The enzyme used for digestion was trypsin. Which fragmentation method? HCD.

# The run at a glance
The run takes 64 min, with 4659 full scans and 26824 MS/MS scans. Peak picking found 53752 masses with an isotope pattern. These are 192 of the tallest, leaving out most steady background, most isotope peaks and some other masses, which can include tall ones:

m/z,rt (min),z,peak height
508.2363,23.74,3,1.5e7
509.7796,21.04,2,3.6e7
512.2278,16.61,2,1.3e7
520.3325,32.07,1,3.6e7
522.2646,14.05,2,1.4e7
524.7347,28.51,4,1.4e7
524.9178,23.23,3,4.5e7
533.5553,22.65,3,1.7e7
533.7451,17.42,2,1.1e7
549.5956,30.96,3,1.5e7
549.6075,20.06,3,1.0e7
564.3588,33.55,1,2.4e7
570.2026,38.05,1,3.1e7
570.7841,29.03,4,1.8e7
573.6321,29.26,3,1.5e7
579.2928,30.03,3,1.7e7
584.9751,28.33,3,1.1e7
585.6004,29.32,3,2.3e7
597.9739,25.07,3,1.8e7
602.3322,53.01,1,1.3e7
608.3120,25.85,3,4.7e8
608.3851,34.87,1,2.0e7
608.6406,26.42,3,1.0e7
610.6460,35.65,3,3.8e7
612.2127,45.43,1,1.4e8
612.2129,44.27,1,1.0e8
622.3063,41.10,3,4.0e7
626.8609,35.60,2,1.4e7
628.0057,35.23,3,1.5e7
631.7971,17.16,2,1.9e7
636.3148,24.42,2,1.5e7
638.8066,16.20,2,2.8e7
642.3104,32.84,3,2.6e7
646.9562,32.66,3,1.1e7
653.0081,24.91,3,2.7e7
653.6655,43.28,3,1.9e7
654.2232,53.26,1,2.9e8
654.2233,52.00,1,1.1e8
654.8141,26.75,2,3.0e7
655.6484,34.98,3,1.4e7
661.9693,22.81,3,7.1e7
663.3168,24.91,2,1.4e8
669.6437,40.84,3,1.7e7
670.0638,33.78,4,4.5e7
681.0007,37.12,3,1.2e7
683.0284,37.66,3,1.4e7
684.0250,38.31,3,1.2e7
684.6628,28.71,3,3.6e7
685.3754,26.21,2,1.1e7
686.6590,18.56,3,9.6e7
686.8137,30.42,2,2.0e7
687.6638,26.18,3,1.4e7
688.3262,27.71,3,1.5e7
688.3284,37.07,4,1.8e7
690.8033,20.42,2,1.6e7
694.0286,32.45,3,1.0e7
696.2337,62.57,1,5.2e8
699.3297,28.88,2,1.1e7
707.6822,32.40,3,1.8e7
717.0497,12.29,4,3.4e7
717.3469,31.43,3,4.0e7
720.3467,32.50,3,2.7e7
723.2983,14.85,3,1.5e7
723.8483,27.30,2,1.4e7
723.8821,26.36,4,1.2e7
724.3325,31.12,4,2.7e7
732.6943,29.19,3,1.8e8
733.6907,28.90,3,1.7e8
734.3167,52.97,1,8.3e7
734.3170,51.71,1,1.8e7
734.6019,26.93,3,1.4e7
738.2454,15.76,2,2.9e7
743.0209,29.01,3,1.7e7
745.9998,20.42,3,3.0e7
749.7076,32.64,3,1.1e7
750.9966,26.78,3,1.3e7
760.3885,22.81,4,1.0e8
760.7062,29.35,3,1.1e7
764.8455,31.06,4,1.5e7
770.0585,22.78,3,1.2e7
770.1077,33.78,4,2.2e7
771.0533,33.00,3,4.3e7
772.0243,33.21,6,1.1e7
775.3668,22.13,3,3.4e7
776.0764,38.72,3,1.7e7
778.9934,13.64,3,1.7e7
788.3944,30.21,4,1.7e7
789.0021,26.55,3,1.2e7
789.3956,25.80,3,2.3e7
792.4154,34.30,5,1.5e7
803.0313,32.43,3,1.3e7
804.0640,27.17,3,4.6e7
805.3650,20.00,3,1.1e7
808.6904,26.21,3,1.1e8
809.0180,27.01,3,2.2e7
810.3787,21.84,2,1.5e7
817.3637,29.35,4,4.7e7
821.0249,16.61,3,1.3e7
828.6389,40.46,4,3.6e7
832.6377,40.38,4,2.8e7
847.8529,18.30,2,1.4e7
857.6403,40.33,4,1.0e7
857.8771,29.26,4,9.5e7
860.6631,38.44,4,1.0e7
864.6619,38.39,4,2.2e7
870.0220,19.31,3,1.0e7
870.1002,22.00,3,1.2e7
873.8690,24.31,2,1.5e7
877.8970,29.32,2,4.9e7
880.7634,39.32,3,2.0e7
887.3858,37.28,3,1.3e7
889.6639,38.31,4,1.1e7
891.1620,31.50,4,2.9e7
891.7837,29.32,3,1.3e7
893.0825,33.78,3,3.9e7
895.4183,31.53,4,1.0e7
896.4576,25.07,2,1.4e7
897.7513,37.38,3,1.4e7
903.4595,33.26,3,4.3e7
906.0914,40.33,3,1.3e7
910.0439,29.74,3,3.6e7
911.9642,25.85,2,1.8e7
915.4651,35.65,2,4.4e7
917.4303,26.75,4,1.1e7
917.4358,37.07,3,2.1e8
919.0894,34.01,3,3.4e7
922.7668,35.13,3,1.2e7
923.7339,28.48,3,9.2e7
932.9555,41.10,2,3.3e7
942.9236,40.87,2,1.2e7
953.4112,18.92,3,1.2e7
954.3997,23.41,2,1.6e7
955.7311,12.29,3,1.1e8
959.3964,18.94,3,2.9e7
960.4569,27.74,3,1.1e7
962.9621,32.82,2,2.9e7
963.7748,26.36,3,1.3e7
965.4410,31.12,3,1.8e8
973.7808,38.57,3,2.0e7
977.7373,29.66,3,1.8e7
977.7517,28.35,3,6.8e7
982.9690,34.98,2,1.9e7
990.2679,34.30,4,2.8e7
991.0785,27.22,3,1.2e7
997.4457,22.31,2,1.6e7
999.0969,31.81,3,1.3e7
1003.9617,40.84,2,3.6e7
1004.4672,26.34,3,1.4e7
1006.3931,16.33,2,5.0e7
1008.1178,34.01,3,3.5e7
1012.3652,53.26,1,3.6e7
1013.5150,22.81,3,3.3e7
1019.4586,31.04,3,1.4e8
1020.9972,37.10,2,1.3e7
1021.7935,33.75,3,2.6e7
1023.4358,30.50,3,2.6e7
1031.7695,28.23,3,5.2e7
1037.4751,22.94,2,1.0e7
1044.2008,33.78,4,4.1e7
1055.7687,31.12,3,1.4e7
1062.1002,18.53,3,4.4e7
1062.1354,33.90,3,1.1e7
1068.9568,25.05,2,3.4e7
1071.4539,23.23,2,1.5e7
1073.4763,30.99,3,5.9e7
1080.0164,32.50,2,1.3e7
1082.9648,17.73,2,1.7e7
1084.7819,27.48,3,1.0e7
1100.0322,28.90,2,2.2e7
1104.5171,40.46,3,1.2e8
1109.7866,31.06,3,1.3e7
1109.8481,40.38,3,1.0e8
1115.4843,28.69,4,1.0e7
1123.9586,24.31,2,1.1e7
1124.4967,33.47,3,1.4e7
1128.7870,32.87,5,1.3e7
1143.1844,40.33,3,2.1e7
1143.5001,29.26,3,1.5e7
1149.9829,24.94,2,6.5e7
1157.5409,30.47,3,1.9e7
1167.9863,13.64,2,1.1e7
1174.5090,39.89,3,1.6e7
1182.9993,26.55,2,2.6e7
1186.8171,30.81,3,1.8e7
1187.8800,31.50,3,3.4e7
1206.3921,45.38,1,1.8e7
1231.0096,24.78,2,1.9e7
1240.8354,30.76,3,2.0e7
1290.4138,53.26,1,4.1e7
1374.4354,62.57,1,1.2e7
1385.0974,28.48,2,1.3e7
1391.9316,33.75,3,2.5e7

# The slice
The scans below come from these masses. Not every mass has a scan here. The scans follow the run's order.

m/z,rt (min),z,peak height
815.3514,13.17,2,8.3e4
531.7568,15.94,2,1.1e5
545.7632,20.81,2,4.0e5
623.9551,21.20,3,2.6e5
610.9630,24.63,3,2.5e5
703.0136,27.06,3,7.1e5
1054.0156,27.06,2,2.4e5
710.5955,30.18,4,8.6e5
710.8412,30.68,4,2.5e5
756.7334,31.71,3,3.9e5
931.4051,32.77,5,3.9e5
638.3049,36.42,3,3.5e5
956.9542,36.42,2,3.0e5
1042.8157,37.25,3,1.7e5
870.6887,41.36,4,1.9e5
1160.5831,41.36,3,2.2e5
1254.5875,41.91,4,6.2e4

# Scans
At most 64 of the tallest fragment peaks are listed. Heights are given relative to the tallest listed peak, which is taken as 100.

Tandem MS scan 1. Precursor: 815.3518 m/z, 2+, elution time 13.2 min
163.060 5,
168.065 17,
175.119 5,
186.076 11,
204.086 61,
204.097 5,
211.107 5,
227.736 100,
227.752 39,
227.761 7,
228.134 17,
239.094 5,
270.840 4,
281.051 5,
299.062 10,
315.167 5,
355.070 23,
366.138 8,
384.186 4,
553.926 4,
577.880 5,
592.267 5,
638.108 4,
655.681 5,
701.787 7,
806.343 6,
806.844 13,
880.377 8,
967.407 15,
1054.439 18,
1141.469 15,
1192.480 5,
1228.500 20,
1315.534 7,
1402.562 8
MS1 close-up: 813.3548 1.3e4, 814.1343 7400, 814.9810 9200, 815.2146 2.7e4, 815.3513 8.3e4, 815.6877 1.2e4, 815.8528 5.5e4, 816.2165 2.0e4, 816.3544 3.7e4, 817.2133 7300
Sequence: LNSSSSSSSSNSSNER, 99%
Marked peaks: 175.119 y1 | 592.267 y5 | 880.377 y8 | 967.407 y9 | 1054.439 y10 | 1141.469 y11 | 1228.500 y12 | 1315.534 y13 | 1402.562 y14 | 701.787 y14++ | 228.134 b2 | 315.167 b3 | 211.107 b2-NH3 | 384.186 b4-H2O | 806.343 precursor-H2O++ | 806.844 precursor-NH3++

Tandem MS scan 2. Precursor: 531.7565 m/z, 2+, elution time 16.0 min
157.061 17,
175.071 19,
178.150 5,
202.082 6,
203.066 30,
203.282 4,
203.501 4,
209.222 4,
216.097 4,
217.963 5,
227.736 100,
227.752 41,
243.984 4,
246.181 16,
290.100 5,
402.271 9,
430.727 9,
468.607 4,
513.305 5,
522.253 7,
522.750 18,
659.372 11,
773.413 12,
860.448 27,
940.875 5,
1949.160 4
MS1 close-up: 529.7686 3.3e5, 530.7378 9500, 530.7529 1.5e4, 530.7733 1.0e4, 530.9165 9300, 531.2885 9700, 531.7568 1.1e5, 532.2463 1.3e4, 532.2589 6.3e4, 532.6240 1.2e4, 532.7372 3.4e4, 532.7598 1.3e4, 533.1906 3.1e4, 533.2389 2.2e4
Sequence: SDSNEQGVVK, 99%
Marked peaks: 246.181 y2 | 402.271 y4 | 659.372 y6 | 773.413 y7 | 860.448 y8 | 430.727 y8++ | 203.066 b2 | 290.100 b3 | 513.305 y5-NH3 | 175.071 a2 | 522.750 precursor-H2O++ | 202.082 int SN

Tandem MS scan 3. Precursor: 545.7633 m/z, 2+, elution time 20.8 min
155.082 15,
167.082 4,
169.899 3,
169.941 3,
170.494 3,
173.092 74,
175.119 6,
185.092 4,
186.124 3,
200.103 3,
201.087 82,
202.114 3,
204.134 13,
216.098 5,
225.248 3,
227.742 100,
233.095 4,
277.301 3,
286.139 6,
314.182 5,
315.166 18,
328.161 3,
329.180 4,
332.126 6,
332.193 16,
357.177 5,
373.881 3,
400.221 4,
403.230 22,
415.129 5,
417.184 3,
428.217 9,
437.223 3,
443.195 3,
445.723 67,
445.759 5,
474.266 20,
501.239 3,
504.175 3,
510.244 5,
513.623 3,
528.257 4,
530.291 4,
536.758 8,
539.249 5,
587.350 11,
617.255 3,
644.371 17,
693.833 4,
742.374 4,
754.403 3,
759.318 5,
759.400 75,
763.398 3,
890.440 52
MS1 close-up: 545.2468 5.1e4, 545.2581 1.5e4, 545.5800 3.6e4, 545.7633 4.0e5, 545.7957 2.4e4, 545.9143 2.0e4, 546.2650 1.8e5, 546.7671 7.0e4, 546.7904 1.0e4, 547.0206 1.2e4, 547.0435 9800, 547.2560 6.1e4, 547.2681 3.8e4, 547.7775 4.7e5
Sequence: AEMN(+0.98)GLAAQGK, 99%
Marked peaks: 204.134 y2 | 332.193 y3 | 403.230 y4 | 474.266 y5 | 587.350 y6 | 644.371 y7 | 759.400 y8 | 890.440 y9 | 445.723 y9++ | 510.244 y10++ | 201.087 b2 | 332.126 b3 | 504.175 b5 | 617.255 b6 | 186.124 y2-H2O | 314.182 y3-H2O | 315.166 y3-NH3 | 742.374 y8-NH3 | 501.239 y10-H2O++ | 173.092 a2 | 536.758 precursor-H2O++ | 200.103 int AQ | 286.139 int N(+0.98)GL | 328.161 int AAQG | 357.177 int N(+0.98)GLA

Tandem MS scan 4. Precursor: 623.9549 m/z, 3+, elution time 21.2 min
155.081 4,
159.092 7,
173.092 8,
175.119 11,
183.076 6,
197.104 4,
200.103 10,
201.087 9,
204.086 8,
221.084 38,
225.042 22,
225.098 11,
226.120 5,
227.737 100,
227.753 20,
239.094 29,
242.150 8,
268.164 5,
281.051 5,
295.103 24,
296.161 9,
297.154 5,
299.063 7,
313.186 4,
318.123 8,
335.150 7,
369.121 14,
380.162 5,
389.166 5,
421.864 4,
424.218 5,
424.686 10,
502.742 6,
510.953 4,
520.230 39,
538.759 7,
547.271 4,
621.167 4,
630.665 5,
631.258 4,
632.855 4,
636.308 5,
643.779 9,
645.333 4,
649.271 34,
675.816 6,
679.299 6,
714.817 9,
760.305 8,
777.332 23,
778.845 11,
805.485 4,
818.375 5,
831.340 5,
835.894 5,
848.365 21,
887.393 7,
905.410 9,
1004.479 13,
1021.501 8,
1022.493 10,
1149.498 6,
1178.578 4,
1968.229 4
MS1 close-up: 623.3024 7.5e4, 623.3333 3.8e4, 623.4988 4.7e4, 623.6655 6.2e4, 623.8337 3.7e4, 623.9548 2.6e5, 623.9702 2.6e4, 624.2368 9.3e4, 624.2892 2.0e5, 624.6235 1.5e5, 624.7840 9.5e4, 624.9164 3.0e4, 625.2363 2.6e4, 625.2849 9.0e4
Sequence: EAIQAAHDSVAQEGQC(+57.02)R, 99%
Marked peaks: 175.119 y1 | 335.150 y2 | 520.230 y4 | 649.271 y5 | 777.332 y6 | 389.166 y6++ | 848.365 y7 | 424.686 y7++ | 1149.498 y10 | 643.779 y11++ | 679.299 y12++ | 714.817 y13++ | 778.845 y14++ | 201.087 b2 | 1022.493 b10 | 547.271 b11++ | 675.816 b13++ | 318.123 y2-NH3 | 631.258 y5-H2O | 760.305 y6-NH3 | 380.162 y6-H2O++ | 831.340 y7-NH3 | 183.076 b2-H2O | 296.161 b3-H2O | 424.218 b4-H2O | 818.375 b8-H2O | 905.410 b9-H2O | 1004.479 b10-H2O | 502.742 b10-H2O++ | 538.759 b11-NH3++ | 173.092 a2 | 200.103 int QA | 242.150 int IQ | 313.186 int AIQ

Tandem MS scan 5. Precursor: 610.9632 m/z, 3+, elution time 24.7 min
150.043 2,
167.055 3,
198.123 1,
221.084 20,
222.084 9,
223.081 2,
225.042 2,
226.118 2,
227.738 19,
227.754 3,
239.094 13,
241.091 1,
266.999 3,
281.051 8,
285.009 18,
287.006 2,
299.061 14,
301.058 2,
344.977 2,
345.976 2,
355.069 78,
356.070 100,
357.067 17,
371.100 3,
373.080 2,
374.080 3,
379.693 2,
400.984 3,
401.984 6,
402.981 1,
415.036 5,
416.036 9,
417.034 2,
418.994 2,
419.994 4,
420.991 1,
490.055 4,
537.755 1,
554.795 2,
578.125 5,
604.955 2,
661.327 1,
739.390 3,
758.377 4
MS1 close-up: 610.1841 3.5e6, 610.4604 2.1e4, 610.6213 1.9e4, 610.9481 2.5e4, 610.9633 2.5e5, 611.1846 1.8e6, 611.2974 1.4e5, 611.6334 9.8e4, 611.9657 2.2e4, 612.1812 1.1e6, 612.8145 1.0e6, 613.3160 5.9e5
Sequence: no confident match

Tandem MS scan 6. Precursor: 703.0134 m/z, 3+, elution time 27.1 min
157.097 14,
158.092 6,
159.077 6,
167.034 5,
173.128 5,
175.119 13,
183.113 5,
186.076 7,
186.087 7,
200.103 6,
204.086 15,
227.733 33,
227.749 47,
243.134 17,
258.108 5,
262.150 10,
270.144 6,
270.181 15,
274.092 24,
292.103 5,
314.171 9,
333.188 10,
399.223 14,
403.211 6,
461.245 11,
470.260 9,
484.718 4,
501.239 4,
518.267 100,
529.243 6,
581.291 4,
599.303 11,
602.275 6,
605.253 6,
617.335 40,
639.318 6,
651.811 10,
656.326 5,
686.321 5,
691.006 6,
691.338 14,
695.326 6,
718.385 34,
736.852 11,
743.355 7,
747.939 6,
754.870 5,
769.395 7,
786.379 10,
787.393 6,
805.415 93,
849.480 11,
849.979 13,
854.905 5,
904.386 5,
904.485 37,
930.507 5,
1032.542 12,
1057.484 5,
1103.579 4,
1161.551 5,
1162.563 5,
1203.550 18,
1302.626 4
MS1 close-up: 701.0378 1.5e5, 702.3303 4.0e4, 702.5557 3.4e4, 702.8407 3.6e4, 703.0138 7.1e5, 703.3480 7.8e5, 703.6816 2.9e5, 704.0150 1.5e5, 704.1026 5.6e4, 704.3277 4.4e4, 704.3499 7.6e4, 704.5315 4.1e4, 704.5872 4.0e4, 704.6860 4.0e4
Sequence: GVLEAEGSSSSAQVSTVGQASR, 99%
Marked peaks: 175.119 y1 | 262.150 y2 | 333.188 y3 | 461.245 y4 | 518.267 y5 | 617.335 y6 | 718.385 y7 | 805.415 y8 | 403.211 y8++ | 904.485 y9 | 1032.542 y10 | 1103.579 y11 | 754.870 y16++ | 854.905 y18++ | 157.097 b2 | 270.181 b3 | 399.223 b4 | 470.260 b5 | 599.303 b6 | 656.326 b7 | 743.355 b8 | 1203.550 b13 | 1302.626 b14 | 158.092 y1-NH3 | 501.239 y5-NH3 | 581.291 b6-H2O | 1057.484 b12-H2O | 159.077 int SA | 186.087 int GQ | 200.103 int AQ | 243.134 int LE | 258.108 int AEG | 314.171 int LEA

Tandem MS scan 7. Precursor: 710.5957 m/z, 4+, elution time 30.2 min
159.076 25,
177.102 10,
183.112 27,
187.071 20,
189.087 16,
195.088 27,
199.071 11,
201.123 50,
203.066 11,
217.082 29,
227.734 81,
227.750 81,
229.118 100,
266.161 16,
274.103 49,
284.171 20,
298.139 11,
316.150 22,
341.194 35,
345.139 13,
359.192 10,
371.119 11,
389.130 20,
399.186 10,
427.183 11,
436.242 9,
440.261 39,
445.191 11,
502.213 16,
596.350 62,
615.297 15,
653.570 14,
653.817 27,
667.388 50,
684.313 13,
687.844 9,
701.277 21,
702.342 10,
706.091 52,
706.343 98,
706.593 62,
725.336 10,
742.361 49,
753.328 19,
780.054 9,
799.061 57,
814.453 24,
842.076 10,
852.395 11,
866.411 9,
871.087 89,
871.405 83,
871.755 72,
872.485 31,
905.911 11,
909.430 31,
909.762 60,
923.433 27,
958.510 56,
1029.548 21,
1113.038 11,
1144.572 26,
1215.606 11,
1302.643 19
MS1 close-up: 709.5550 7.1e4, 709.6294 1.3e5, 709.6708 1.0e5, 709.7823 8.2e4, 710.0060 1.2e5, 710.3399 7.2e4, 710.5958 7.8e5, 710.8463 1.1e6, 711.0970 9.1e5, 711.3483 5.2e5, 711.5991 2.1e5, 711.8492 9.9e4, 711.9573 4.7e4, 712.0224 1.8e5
Sequence: IDSEGISQNHTGQVASADASGFAGVVGHK, 99%
Marked peaks: 284.171 y2 | 341.194 y3 | 440.261 y4 | 596.350 y6 | 667.388 y7 | 814.453 y8 | 436.242 y9++ | 958.510 y10 | 1029.548 y11 | 1144.572 y12 | 1215.606 y13 | 1302.643 y14 | 1113.038 y23++ | 742.361 y23+++ | 780.054 y24+++ | 799.061 y25+++ | 842.076 y26+++ | 871.087 y27+++ | 653.570 y27++++ | 909.430 y28+++ | 229.118 b2 | 316.150 b3 | 445.191 b4 | 502.213 b5 | 615.297 b6 | 684.313 b13++ | 905.911 b18++ | 266.161 y2-H2O | 298.139 b3-H2O | 427.183 b4-H2O | 725.336 b14-NH3++ | 201.123 a2 | 706.091 precursor-H2O++++ | 706.343 precursor-NH3++++ | 159.076 int TG | 187.071 int EG | 189.087 int SE-CO | 195.088 int GH | 199.071 int SE-H2O | 203.066 int DS | 217.082 int SE | 274.103 int SEG | 345.139 int ASAD | 389.130 int DSEG | 653.817 y27++++ isotope | 706.593 precursor-NH3++++ isotope | 909.762 y28+++ isotope

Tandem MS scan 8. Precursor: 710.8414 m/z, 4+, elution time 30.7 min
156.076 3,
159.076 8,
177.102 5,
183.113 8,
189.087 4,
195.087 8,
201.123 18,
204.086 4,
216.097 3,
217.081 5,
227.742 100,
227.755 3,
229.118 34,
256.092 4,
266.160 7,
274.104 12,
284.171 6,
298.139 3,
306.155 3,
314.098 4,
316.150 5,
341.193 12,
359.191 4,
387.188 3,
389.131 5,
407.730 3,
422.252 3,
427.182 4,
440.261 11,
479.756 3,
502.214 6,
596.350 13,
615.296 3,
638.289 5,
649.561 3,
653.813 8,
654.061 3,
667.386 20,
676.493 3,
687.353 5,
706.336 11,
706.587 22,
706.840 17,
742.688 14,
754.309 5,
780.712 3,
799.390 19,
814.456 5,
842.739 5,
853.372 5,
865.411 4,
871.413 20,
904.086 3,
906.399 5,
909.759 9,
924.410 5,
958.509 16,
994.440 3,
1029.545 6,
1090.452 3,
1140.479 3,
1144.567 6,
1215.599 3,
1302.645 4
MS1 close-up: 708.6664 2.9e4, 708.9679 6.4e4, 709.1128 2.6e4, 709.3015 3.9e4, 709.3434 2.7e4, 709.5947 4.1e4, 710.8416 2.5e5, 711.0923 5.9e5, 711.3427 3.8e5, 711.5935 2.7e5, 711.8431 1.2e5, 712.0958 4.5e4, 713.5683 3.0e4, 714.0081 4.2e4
Compared with scan 7, this peptide measures about 0.98 Da heavier. The peaks in common include scan 7's y6, y7, y8, y10, y11, y12, y13 and y14. Moved by the same mass, divided by the ion's charge: that scan's b18++ to 906.399, y23+++ to 742.688, y25+++ to 799.390, y27+++ to 871.413, y27++++ to 653.813.
Sequence: IDSEGISQN(+0.98)HTGQVASADASGFAGVVGHK, 80%; else IDSEGISQNHTGQ(+0.98)VASADASGFAGVVGHK, 10%; else IDSEGISQ(+0.98)NHTGQVASADASGFAGVVGHK, 10%
Positional isomers that this scan does not fully resolve.
Marked peaks (first sequence): 284.171 y2 | 341.193 y3 | 440.261 y4 | 596.350 y6 | 667.386 y7 | 814.456 y8 | 407.730 y8++ | 958.509 y10 | 479.756 y10++ | 1029.545 y11 | 1144.567 y12 | 1215.599 y13 | 1302.645 y14 | 742.688 y23+++ | 799.390 y25+++ | 871.413 y27+++ | 653.813 y27++++ | 909.759 y28+++ | 229.118 b2 | 316.150 b3 | 502.214 b5 | 615.296 b6 | 906.399 b18++ | 266.160 y2-H2O | 422.252 y4-H2O | 298.139 b3-H2O | 427.182 b4-H2O | 201.123 a2 | 706.336 precursor-H2O++++ | 706.587 precursor-NH3++++ | 159.076 int TG | 189.087 int SE-CO | 195.087 int GH | 216.097 int SQ | 217.081 int SE | 256.092 int SEG-H2O | 274.104 int SEG | 387.188 int SEGI | 389.131 int DSEG | 654.061 y27++++ isotope | 706.840 precursor-NH3++++ isotope

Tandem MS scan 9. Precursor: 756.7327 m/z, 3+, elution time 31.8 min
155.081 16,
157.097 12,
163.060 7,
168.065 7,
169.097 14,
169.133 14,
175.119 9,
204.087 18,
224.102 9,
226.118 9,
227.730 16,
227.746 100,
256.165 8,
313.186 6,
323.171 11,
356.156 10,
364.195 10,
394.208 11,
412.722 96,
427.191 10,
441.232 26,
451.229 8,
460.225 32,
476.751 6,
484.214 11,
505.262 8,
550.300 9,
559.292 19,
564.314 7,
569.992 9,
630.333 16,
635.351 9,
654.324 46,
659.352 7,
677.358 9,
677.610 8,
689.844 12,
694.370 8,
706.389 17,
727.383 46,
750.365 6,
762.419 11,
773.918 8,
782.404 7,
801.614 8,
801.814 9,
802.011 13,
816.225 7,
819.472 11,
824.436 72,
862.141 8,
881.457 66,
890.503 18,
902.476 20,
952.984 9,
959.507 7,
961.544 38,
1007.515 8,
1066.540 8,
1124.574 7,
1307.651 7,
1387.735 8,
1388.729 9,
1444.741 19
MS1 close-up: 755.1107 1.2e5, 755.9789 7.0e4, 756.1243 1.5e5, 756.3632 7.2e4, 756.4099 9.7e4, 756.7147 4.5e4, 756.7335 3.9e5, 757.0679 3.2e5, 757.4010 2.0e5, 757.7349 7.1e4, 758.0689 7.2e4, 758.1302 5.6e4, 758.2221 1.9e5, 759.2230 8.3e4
Sequence: GVVGPGPAAIAAPSGGGAGPPAVGGGGGR, 99%
Marked peaks: 175.119 y1 | 460.225 y6 | 559.292 y7 | 630.333 y8 | 727.383 y9 | 364.195 y9++ | 824.436 y10 | 412.722 y10++ | 881.457 y11 | 441.232 y11++ | 476.751 y12++ | 505.262 y13++ | 1066.540 y14 | 1307.651 y17 | 654.324 y17++ | 689.844 y18++ | 157.097 b2 | 256.165 b3 | 313.186 b4 | 564.314 b7 | 635.351 b8 | 706.389 b9 | 819.472 b10 | 890.503 b11 | 961.544 b12 | 1387.735 b18 | 1444.741 b19 | 155.081 int GP | 169.097 int PA | 226.118 int GPA | 323.171 int PGPA | 356.156 int PSGGG | 394.208 int PGPAA | 427.191 int PSGGGA | 1388.729 b18 isotope

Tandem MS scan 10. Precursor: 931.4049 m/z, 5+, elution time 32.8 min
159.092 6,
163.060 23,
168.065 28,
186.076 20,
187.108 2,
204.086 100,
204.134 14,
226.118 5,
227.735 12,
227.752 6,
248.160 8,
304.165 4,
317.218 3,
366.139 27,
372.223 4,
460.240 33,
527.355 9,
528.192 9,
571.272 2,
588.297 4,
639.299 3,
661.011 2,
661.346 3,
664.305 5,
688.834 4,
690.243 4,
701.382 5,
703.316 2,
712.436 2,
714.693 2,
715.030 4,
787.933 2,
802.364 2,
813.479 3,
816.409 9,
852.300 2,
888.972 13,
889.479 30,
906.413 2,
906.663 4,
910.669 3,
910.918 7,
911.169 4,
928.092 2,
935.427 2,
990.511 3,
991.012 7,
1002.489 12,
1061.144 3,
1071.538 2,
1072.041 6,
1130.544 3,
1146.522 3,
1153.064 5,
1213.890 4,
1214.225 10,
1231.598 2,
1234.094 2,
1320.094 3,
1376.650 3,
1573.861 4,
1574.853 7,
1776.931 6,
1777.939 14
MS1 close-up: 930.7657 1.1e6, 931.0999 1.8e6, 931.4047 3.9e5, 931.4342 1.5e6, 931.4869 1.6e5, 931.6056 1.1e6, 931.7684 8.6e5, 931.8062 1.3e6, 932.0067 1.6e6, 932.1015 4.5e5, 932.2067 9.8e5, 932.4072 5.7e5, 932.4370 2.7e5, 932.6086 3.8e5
Sequence: unidentified

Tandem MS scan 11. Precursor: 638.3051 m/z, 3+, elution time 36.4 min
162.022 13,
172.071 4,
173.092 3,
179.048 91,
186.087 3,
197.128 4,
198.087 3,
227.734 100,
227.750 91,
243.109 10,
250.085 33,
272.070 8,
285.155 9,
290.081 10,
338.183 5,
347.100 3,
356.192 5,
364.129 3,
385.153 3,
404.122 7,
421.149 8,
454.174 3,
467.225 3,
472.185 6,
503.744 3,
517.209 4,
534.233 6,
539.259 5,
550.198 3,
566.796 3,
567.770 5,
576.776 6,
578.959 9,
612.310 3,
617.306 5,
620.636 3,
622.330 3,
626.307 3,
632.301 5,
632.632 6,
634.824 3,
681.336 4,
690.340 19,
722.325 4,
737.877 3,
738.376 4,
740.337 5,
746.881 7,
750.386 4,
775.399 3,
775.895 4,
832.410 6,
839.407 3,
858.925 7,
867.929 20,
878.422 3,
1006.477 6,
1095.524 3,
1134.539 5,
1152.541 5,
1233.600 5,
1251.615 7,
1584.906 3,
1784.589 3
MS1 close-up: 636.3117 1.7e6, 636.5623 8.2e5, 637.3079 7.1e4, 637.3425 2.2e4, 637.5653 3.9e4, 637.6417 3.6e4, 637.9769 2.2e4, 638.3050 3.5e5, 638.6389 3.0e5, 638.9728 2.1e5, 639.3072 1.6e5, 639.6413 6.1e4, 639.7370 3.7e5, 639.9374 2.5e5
Sequence: EC(+57.02)ISIHVGQAGVQIGNAC(+57.02), 99%
Marked peaks: 179.048 y1 | 250.085 y2 | 364.129 y3 | 421.149 y4 | 534.233 y5 | 290.081 b2 | 740.337 b6 | 839.407 b7 | 1095.524 b10 | 1152.541 b11 | 576.776 b11++ | 1251.615 b12 | 626.307 b12++ | 690.340 b13++ | 746.881 b14++ | 775.399 b15++ | 832.410 b16++ | 867.929 b17++ | 347.100 y3-NH3 | 404.122 y4-NH3 | 517.209 y5-NH3 | 272.070 b2-H2O | 385.153 b3-H2O | 472.185 b4-H2O | 722.325 b6-H2O | 878.422 b8-H2O | 1006.477 b9-H2O | 503.744 b9-H2O++ | 539.259 b10-H2O++ | 1134.539 b11-H2O | 567.770 b11-H2O++ | 1233.600 b12-H2O | 617.306 b12-H2O++ | 681.336 b13-H2O++ | 737.877 b14-H2O++ | 858.925 b17-H2O++ | 632.301 precursor-H2O+++ | 632.632 precursor-NH3+++ | 172.071 int GN | 186.087 int GQ | 243.109 int GNA | 285.155 int VGQ | 338.183 int SIH | 356.192 int VGQA | 738.376 b14-H2O++ isotope | 775.895 b15++ isotope

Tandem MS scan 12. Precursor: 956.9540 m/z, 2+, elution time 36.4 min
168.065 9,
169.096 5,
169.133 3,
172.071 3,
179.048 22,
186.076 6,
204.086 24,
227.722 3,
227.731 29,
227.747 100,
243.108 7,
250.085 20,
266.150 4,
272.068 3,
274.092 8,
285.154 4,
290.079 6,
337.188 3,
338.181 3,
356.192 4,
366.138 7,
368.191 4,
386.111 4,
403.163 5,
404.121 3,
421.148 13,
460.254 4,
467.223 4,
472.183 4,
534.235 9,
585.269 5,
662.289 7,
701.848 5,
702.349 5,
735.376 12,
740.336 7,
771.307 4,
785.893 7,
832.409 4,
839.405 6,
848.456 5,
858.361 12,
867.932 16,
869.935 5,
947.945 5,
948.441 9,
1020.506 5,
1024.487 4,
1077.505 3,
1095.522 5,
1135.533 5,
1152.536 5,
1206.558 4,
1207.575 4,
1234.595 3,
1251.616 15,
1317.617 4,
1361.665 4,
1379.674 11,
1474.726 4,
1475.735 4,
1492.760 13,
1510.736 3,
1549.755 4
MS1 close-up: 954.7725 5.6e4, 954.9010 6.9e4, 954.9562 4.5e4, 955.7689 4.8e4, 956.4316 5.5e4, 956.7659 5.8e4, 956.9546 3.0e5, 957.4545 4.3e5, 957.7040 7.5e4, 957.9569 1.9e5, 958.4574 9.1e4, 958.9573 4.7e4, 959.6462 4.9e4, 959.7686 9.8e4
Same neutral mass as scan 11, at another charge and at about the same time. Recurring here: that scan's b11, b12, b16++, b17++, y1, y2, y4 and y5.
Sequence: EC(+57.02)ISIHVGQAGVQIGNAC(+57.02), 99%
Marked peaks: 179.048 y1 | 250.085 y2 | 421.148 y4 | 534.235 y5 | 662.289 y6 | 1510.736 y15 | 290.079 b2 | 403.163 b3 | 740.336 b6 | 839.405 b7 | 1024.487 b9 | 1095.522 b10 | 1152.536 b11 | 1251.616 b12 | 1379.674 b13 | 1492.760 b14 | 1549.755 b15 | 832.409 b16++ | 867.932 b17++ | 404.121 y4-NH3 | 272.068 b2-H2O | 472.183 b4-H2O | 585.269 b5-H2O | 1077.505 b10-H2O | 1234.595 b12-NH3 | 1361.665 b13-H2O | 1474.726 b14-H2O | 1475.735 b14-NH3 | 947.945 precursor-H2O++ | 948.441 precursor-NH3++ | 172.071 int GN | 243.108 int GNA | 285.154 int VGQ | 338.181 int SIH | 356.192 int VGQA

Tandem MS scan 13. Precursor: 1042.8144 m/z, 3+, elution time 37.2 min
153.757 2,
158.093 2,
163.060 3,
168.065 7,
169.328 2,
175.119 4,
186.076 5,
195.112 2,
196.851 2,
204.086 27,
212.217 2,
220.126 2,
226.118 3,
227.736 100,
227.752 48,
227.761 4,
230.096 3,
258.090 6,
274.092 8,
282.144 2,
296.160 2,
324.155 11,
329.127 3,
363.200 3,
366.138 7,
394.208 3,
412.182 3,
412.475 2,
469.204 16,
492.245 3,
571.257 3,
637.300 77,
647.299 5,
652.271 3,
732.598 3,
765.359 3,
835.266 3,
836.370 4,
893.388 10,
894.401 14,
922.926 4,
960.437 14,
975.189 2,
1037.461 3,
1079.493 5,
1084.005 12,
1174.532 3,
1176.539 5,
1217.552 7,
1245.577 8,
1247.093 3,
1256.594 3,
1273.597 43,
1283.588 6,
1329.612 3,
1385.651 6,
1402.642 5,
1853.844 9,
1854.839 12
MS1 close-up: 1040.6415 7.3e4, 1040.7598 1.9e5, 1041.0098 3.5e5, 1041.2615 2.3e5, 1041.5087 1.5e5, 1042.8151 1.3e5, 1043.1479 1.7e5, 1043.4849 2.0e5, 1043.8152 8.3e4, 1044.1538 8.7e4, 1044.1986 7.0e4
Sequence: AGDPGAPAPPEPPEPC(+57.02)ALEPPSVGPC(+57.02)QFER, 90%
Marked peaks: 175.119 y1 | 226.118 y3++ | 836.370 y6 | 893.388 y7 | 1079.493 y9 | 1176.539 y10 | 1273.597 y11 | 1402.642 y12 | 1084.005 y19++ | 1245.577 y22++ | 1329.612 y24++ | 469.204 b6 | 637.300 b8 | 960.437 b11 | 1283.588 b14 | 1853.844 b19 | 158.093 y1-NH3 | 195.112 int PP | 230.096 int PC(+57.02)-CO | 258.090 int PC(+57.02) | 282.144 int PPS | 324.155 int PPE | 329.127 int PC(+57.02)A | 363.200 int PAPP | 394.208 int PGAPA | 492.245 int PAPPE | 571.257 int PC(+57.02)ALE | 647.299 int PPEPPE | 652.271 int PPEPC(+57.02)A | 1854.839 b19 isotope

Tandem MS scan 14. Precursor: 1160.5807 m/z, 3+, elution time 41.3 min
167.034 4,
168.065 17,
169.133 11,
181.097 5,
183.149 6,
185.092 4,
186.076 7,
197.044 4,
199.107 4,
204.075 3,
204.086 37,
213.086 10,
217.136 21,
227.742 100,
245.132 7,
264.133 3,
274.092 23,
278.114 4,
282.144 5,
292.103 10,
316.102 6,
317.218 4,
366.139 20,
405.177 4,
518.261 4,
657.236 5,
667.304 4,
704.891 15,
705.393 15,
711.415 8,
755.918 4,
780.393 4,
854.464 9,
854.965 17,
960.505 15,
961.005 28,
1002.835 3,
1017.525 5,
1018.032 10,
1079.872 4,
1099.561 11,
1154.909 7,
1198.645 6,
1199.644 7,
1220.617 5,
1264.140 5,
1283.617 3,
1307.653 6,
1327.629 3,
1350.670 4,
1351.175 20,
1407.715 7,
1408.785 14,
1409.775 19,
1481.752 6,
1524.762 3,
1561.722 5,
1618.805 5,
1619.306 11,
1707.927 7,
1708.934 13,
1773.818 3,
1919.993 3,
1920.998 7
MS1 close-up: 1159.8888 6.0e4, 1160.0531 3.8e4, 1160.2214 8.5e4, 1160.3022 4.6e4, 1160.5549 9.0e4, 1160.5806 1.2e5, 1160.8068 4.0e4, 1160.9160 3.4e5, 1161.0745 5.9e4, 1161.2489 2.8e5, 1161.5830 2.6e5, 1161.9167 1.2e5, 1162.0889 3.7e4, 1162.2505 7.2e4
Sequence: IMTSSFLSSSEIYNPDPTTPLGSETLGSHLVAK, 90%
Marked peaks: 317.218 y3 | 711.415 y7 | 1198.645 y12 | 1408.785 y14 | 704.891 y14++ | 1707.927 y17 | 854.464 y17++ | 1919.993 y19 | 960.505 y19++ | 1017.525 y20++ | 1350.670 y26++ | 245.132 b2 | 667.304 b6 | 780.393 b7 | 1283.617 b12 | 217.136 a2 | 1154.909 precursor-NH3+++ | 705.393 y14++ isotope | 854.965 y17++ isotope | 961.005 y19++ isotope | 1018.032 y20++ isotope | 1199.644 y12 isotope | 1708.934 y17 isotope | 1920.998 y19 isotope

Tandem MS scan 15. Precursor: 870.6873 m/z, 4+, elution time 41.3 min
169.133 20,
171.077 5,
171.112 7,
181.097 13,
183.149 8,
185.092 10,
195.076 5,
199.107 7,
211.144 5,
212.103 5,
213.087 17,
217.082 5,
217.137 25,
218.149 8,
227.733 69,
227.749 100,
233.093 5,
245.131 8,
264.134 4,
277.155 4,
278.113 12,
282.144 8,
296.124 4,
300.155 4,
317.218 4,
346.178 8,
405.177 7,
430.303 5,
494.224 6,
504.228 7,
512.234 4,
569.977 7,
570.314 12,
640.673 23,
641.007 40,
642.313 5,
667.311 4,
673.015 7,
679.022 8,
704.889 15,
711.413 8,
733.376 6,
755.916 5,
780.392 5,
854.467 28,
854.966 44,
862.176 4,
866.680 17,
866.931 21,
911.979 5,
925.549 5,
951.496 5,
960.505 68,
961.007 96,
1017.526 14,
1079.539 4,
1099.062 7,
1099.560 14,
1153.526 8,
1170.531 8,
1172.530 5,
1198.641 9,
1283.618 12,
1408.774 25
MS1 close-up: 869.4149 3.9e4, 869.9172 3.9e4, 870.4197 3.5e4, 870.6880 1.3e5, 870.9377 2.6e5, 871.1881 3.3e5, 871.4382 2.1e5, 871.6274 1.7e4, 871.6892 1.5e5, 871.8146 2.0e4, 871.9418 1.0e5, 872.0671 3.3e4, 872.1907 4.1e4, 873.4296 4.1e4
Same neutral mass as scan 14, at another charge and at about the same time. Shared peaks include scan 14's y3, y7, y12, y14, y14++, y17++, y19++ and y20++.
Sequence: IMTSSFLSSSEIYNPDPTTPLGSETLGSHLVAK, 99%
Marked peaks: 218.149 y2 | 317.218 y3 | 430.303 y4 | 711.413 y7 | 925.549 y9 | 1198.641 y12 | 1408.774 y14 | 704.889 y14++ | 854.467 y17++ | 569.977 y17+++ | 911.979 y18++ | 960.505 y19++ | 640.673 y19+++ | 1017.526 y20++ | 1099.062 y21++ | 245.131 b2 | 346.178 b3 | 667.311 b6 | 780.392 b7 | 1170.531 b11 | 1283.618 b12 | 951.496 y19-H2O++ | 217.137 a2 | 282.144 int PTT-H2O | 300.155 int PTT | 512.234 int PDPTT | 570.314 y17+++ isotope | 641.007 y19+++ isotope | 854.966 y17++ isotope | 961.007 y19++ isotope | 1099.560 y21++ isotope

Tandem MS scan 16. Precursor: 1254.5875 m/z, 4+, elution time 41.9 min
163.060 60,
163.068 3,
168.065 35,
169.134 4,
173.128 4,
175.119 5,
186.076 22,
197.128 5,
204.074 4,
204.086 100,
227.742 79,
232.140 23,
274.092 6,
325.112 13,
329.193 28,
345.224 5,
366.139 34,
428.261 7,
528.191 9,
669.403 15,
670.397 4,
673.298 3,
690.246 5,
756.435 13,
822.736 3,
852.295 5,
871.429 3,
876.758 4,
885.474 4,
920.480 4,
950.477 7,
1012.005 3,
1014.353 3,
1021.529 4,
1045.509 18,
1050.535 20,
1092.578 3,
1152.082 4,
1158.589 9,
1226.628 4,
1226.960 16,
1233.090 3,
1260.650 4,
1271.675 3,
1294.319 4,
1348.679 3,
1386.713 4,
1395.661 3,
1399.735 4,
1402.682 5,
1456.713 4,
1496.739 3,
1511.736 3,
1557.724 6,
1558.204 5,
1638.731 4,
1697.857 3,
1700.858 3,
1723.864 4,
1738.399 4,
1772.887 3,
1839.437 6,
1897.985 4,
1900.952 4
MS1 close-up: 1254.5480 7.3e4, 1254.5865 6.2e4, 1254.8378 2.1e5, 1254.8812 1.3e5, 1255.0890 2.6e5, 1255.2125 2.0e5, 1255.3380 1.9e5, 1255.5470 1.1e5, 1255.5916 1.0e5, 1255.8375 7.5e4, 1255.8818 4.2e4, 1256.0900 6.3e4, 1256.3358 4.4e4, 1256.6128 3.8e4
Sequence: LNYTVLVGEKPC(+57.02)TVTVSDVQLLC(+57.02)ESPNLIGR plus an N-glycan near 1541 Da; its composition is open, 90%
Marked peaks: 175.119 y1 | 232.140 y2 | 345.224 y3 | 669.403 y6 | 756.435 y7 | 885.474 y8 | 1045.509 y9 | 1158.589 y10 | 1271.675 y11 | 1399.735 y12 | 1700.858 y15 | 168.065 ox HexNAc-2H2O | 186.076 ox HexNAc-H2O | 204.086 ox HexNAc | 366.139 ox HexHexNAc | 528.191 ox Hex2HexNAc | 1226.628 Y1+++ | 1294.319 Y2+++ | 1839.437 Y1++ | 1226.960 Y1+++ isotope

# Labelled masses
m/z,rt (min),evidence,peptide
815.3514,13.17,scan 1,LNSSSSSSSSNSSNER
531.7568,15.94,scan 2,SDSNEQGVVK
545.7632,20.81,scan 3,AEMN(+0.98)GLAAQGK
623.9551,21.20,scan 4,EAIQAAHDSVAQEGQC(+57.02)R
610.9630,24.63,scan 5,not assigned
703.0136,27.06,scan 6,GVLEAEGSSSSAQVSTVGQASR
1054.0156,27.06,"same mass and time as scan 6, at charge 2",GVLEAEGSSSSAQVSTVGQASR
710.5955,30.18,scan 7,IDSEGISQNHTGQVASADASGFAGVVGHK
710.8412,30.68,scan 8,IDSEGISQN(+0.98)HTGQVASADASGFAGVVGHK (site uncertain)
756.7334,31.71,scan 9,GVVGPGPAAIAAPSGGGAGPPAVGGGGGR
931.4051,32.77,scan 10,not assigned
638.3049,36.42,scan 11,EC(+57.02)ISIHVGQAGVQIGNAC(+57.02)
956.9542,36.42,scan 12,EC(+57.02)ISIHVGQAGVQIGNAC(+57.02)
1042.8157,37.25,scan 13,AGDPGAPAPPEPPEPC(+57.02)ALEPPSVGPC(+57.02)QFER
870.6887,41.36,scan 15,IMTSSFLSSSEIYNPDPTTPLGSETLGSHLVAK
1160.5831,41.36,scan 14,IMTSSFLSSSEIYNPDPTTPLGSETLGSHLVAK
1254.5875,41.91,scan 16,LNYTVLVGEKPC(+57.02)TVTVSDVQLLC(+57.02)ESPNLIGR carrying about 1541 Da of N-glycan of unsettled composition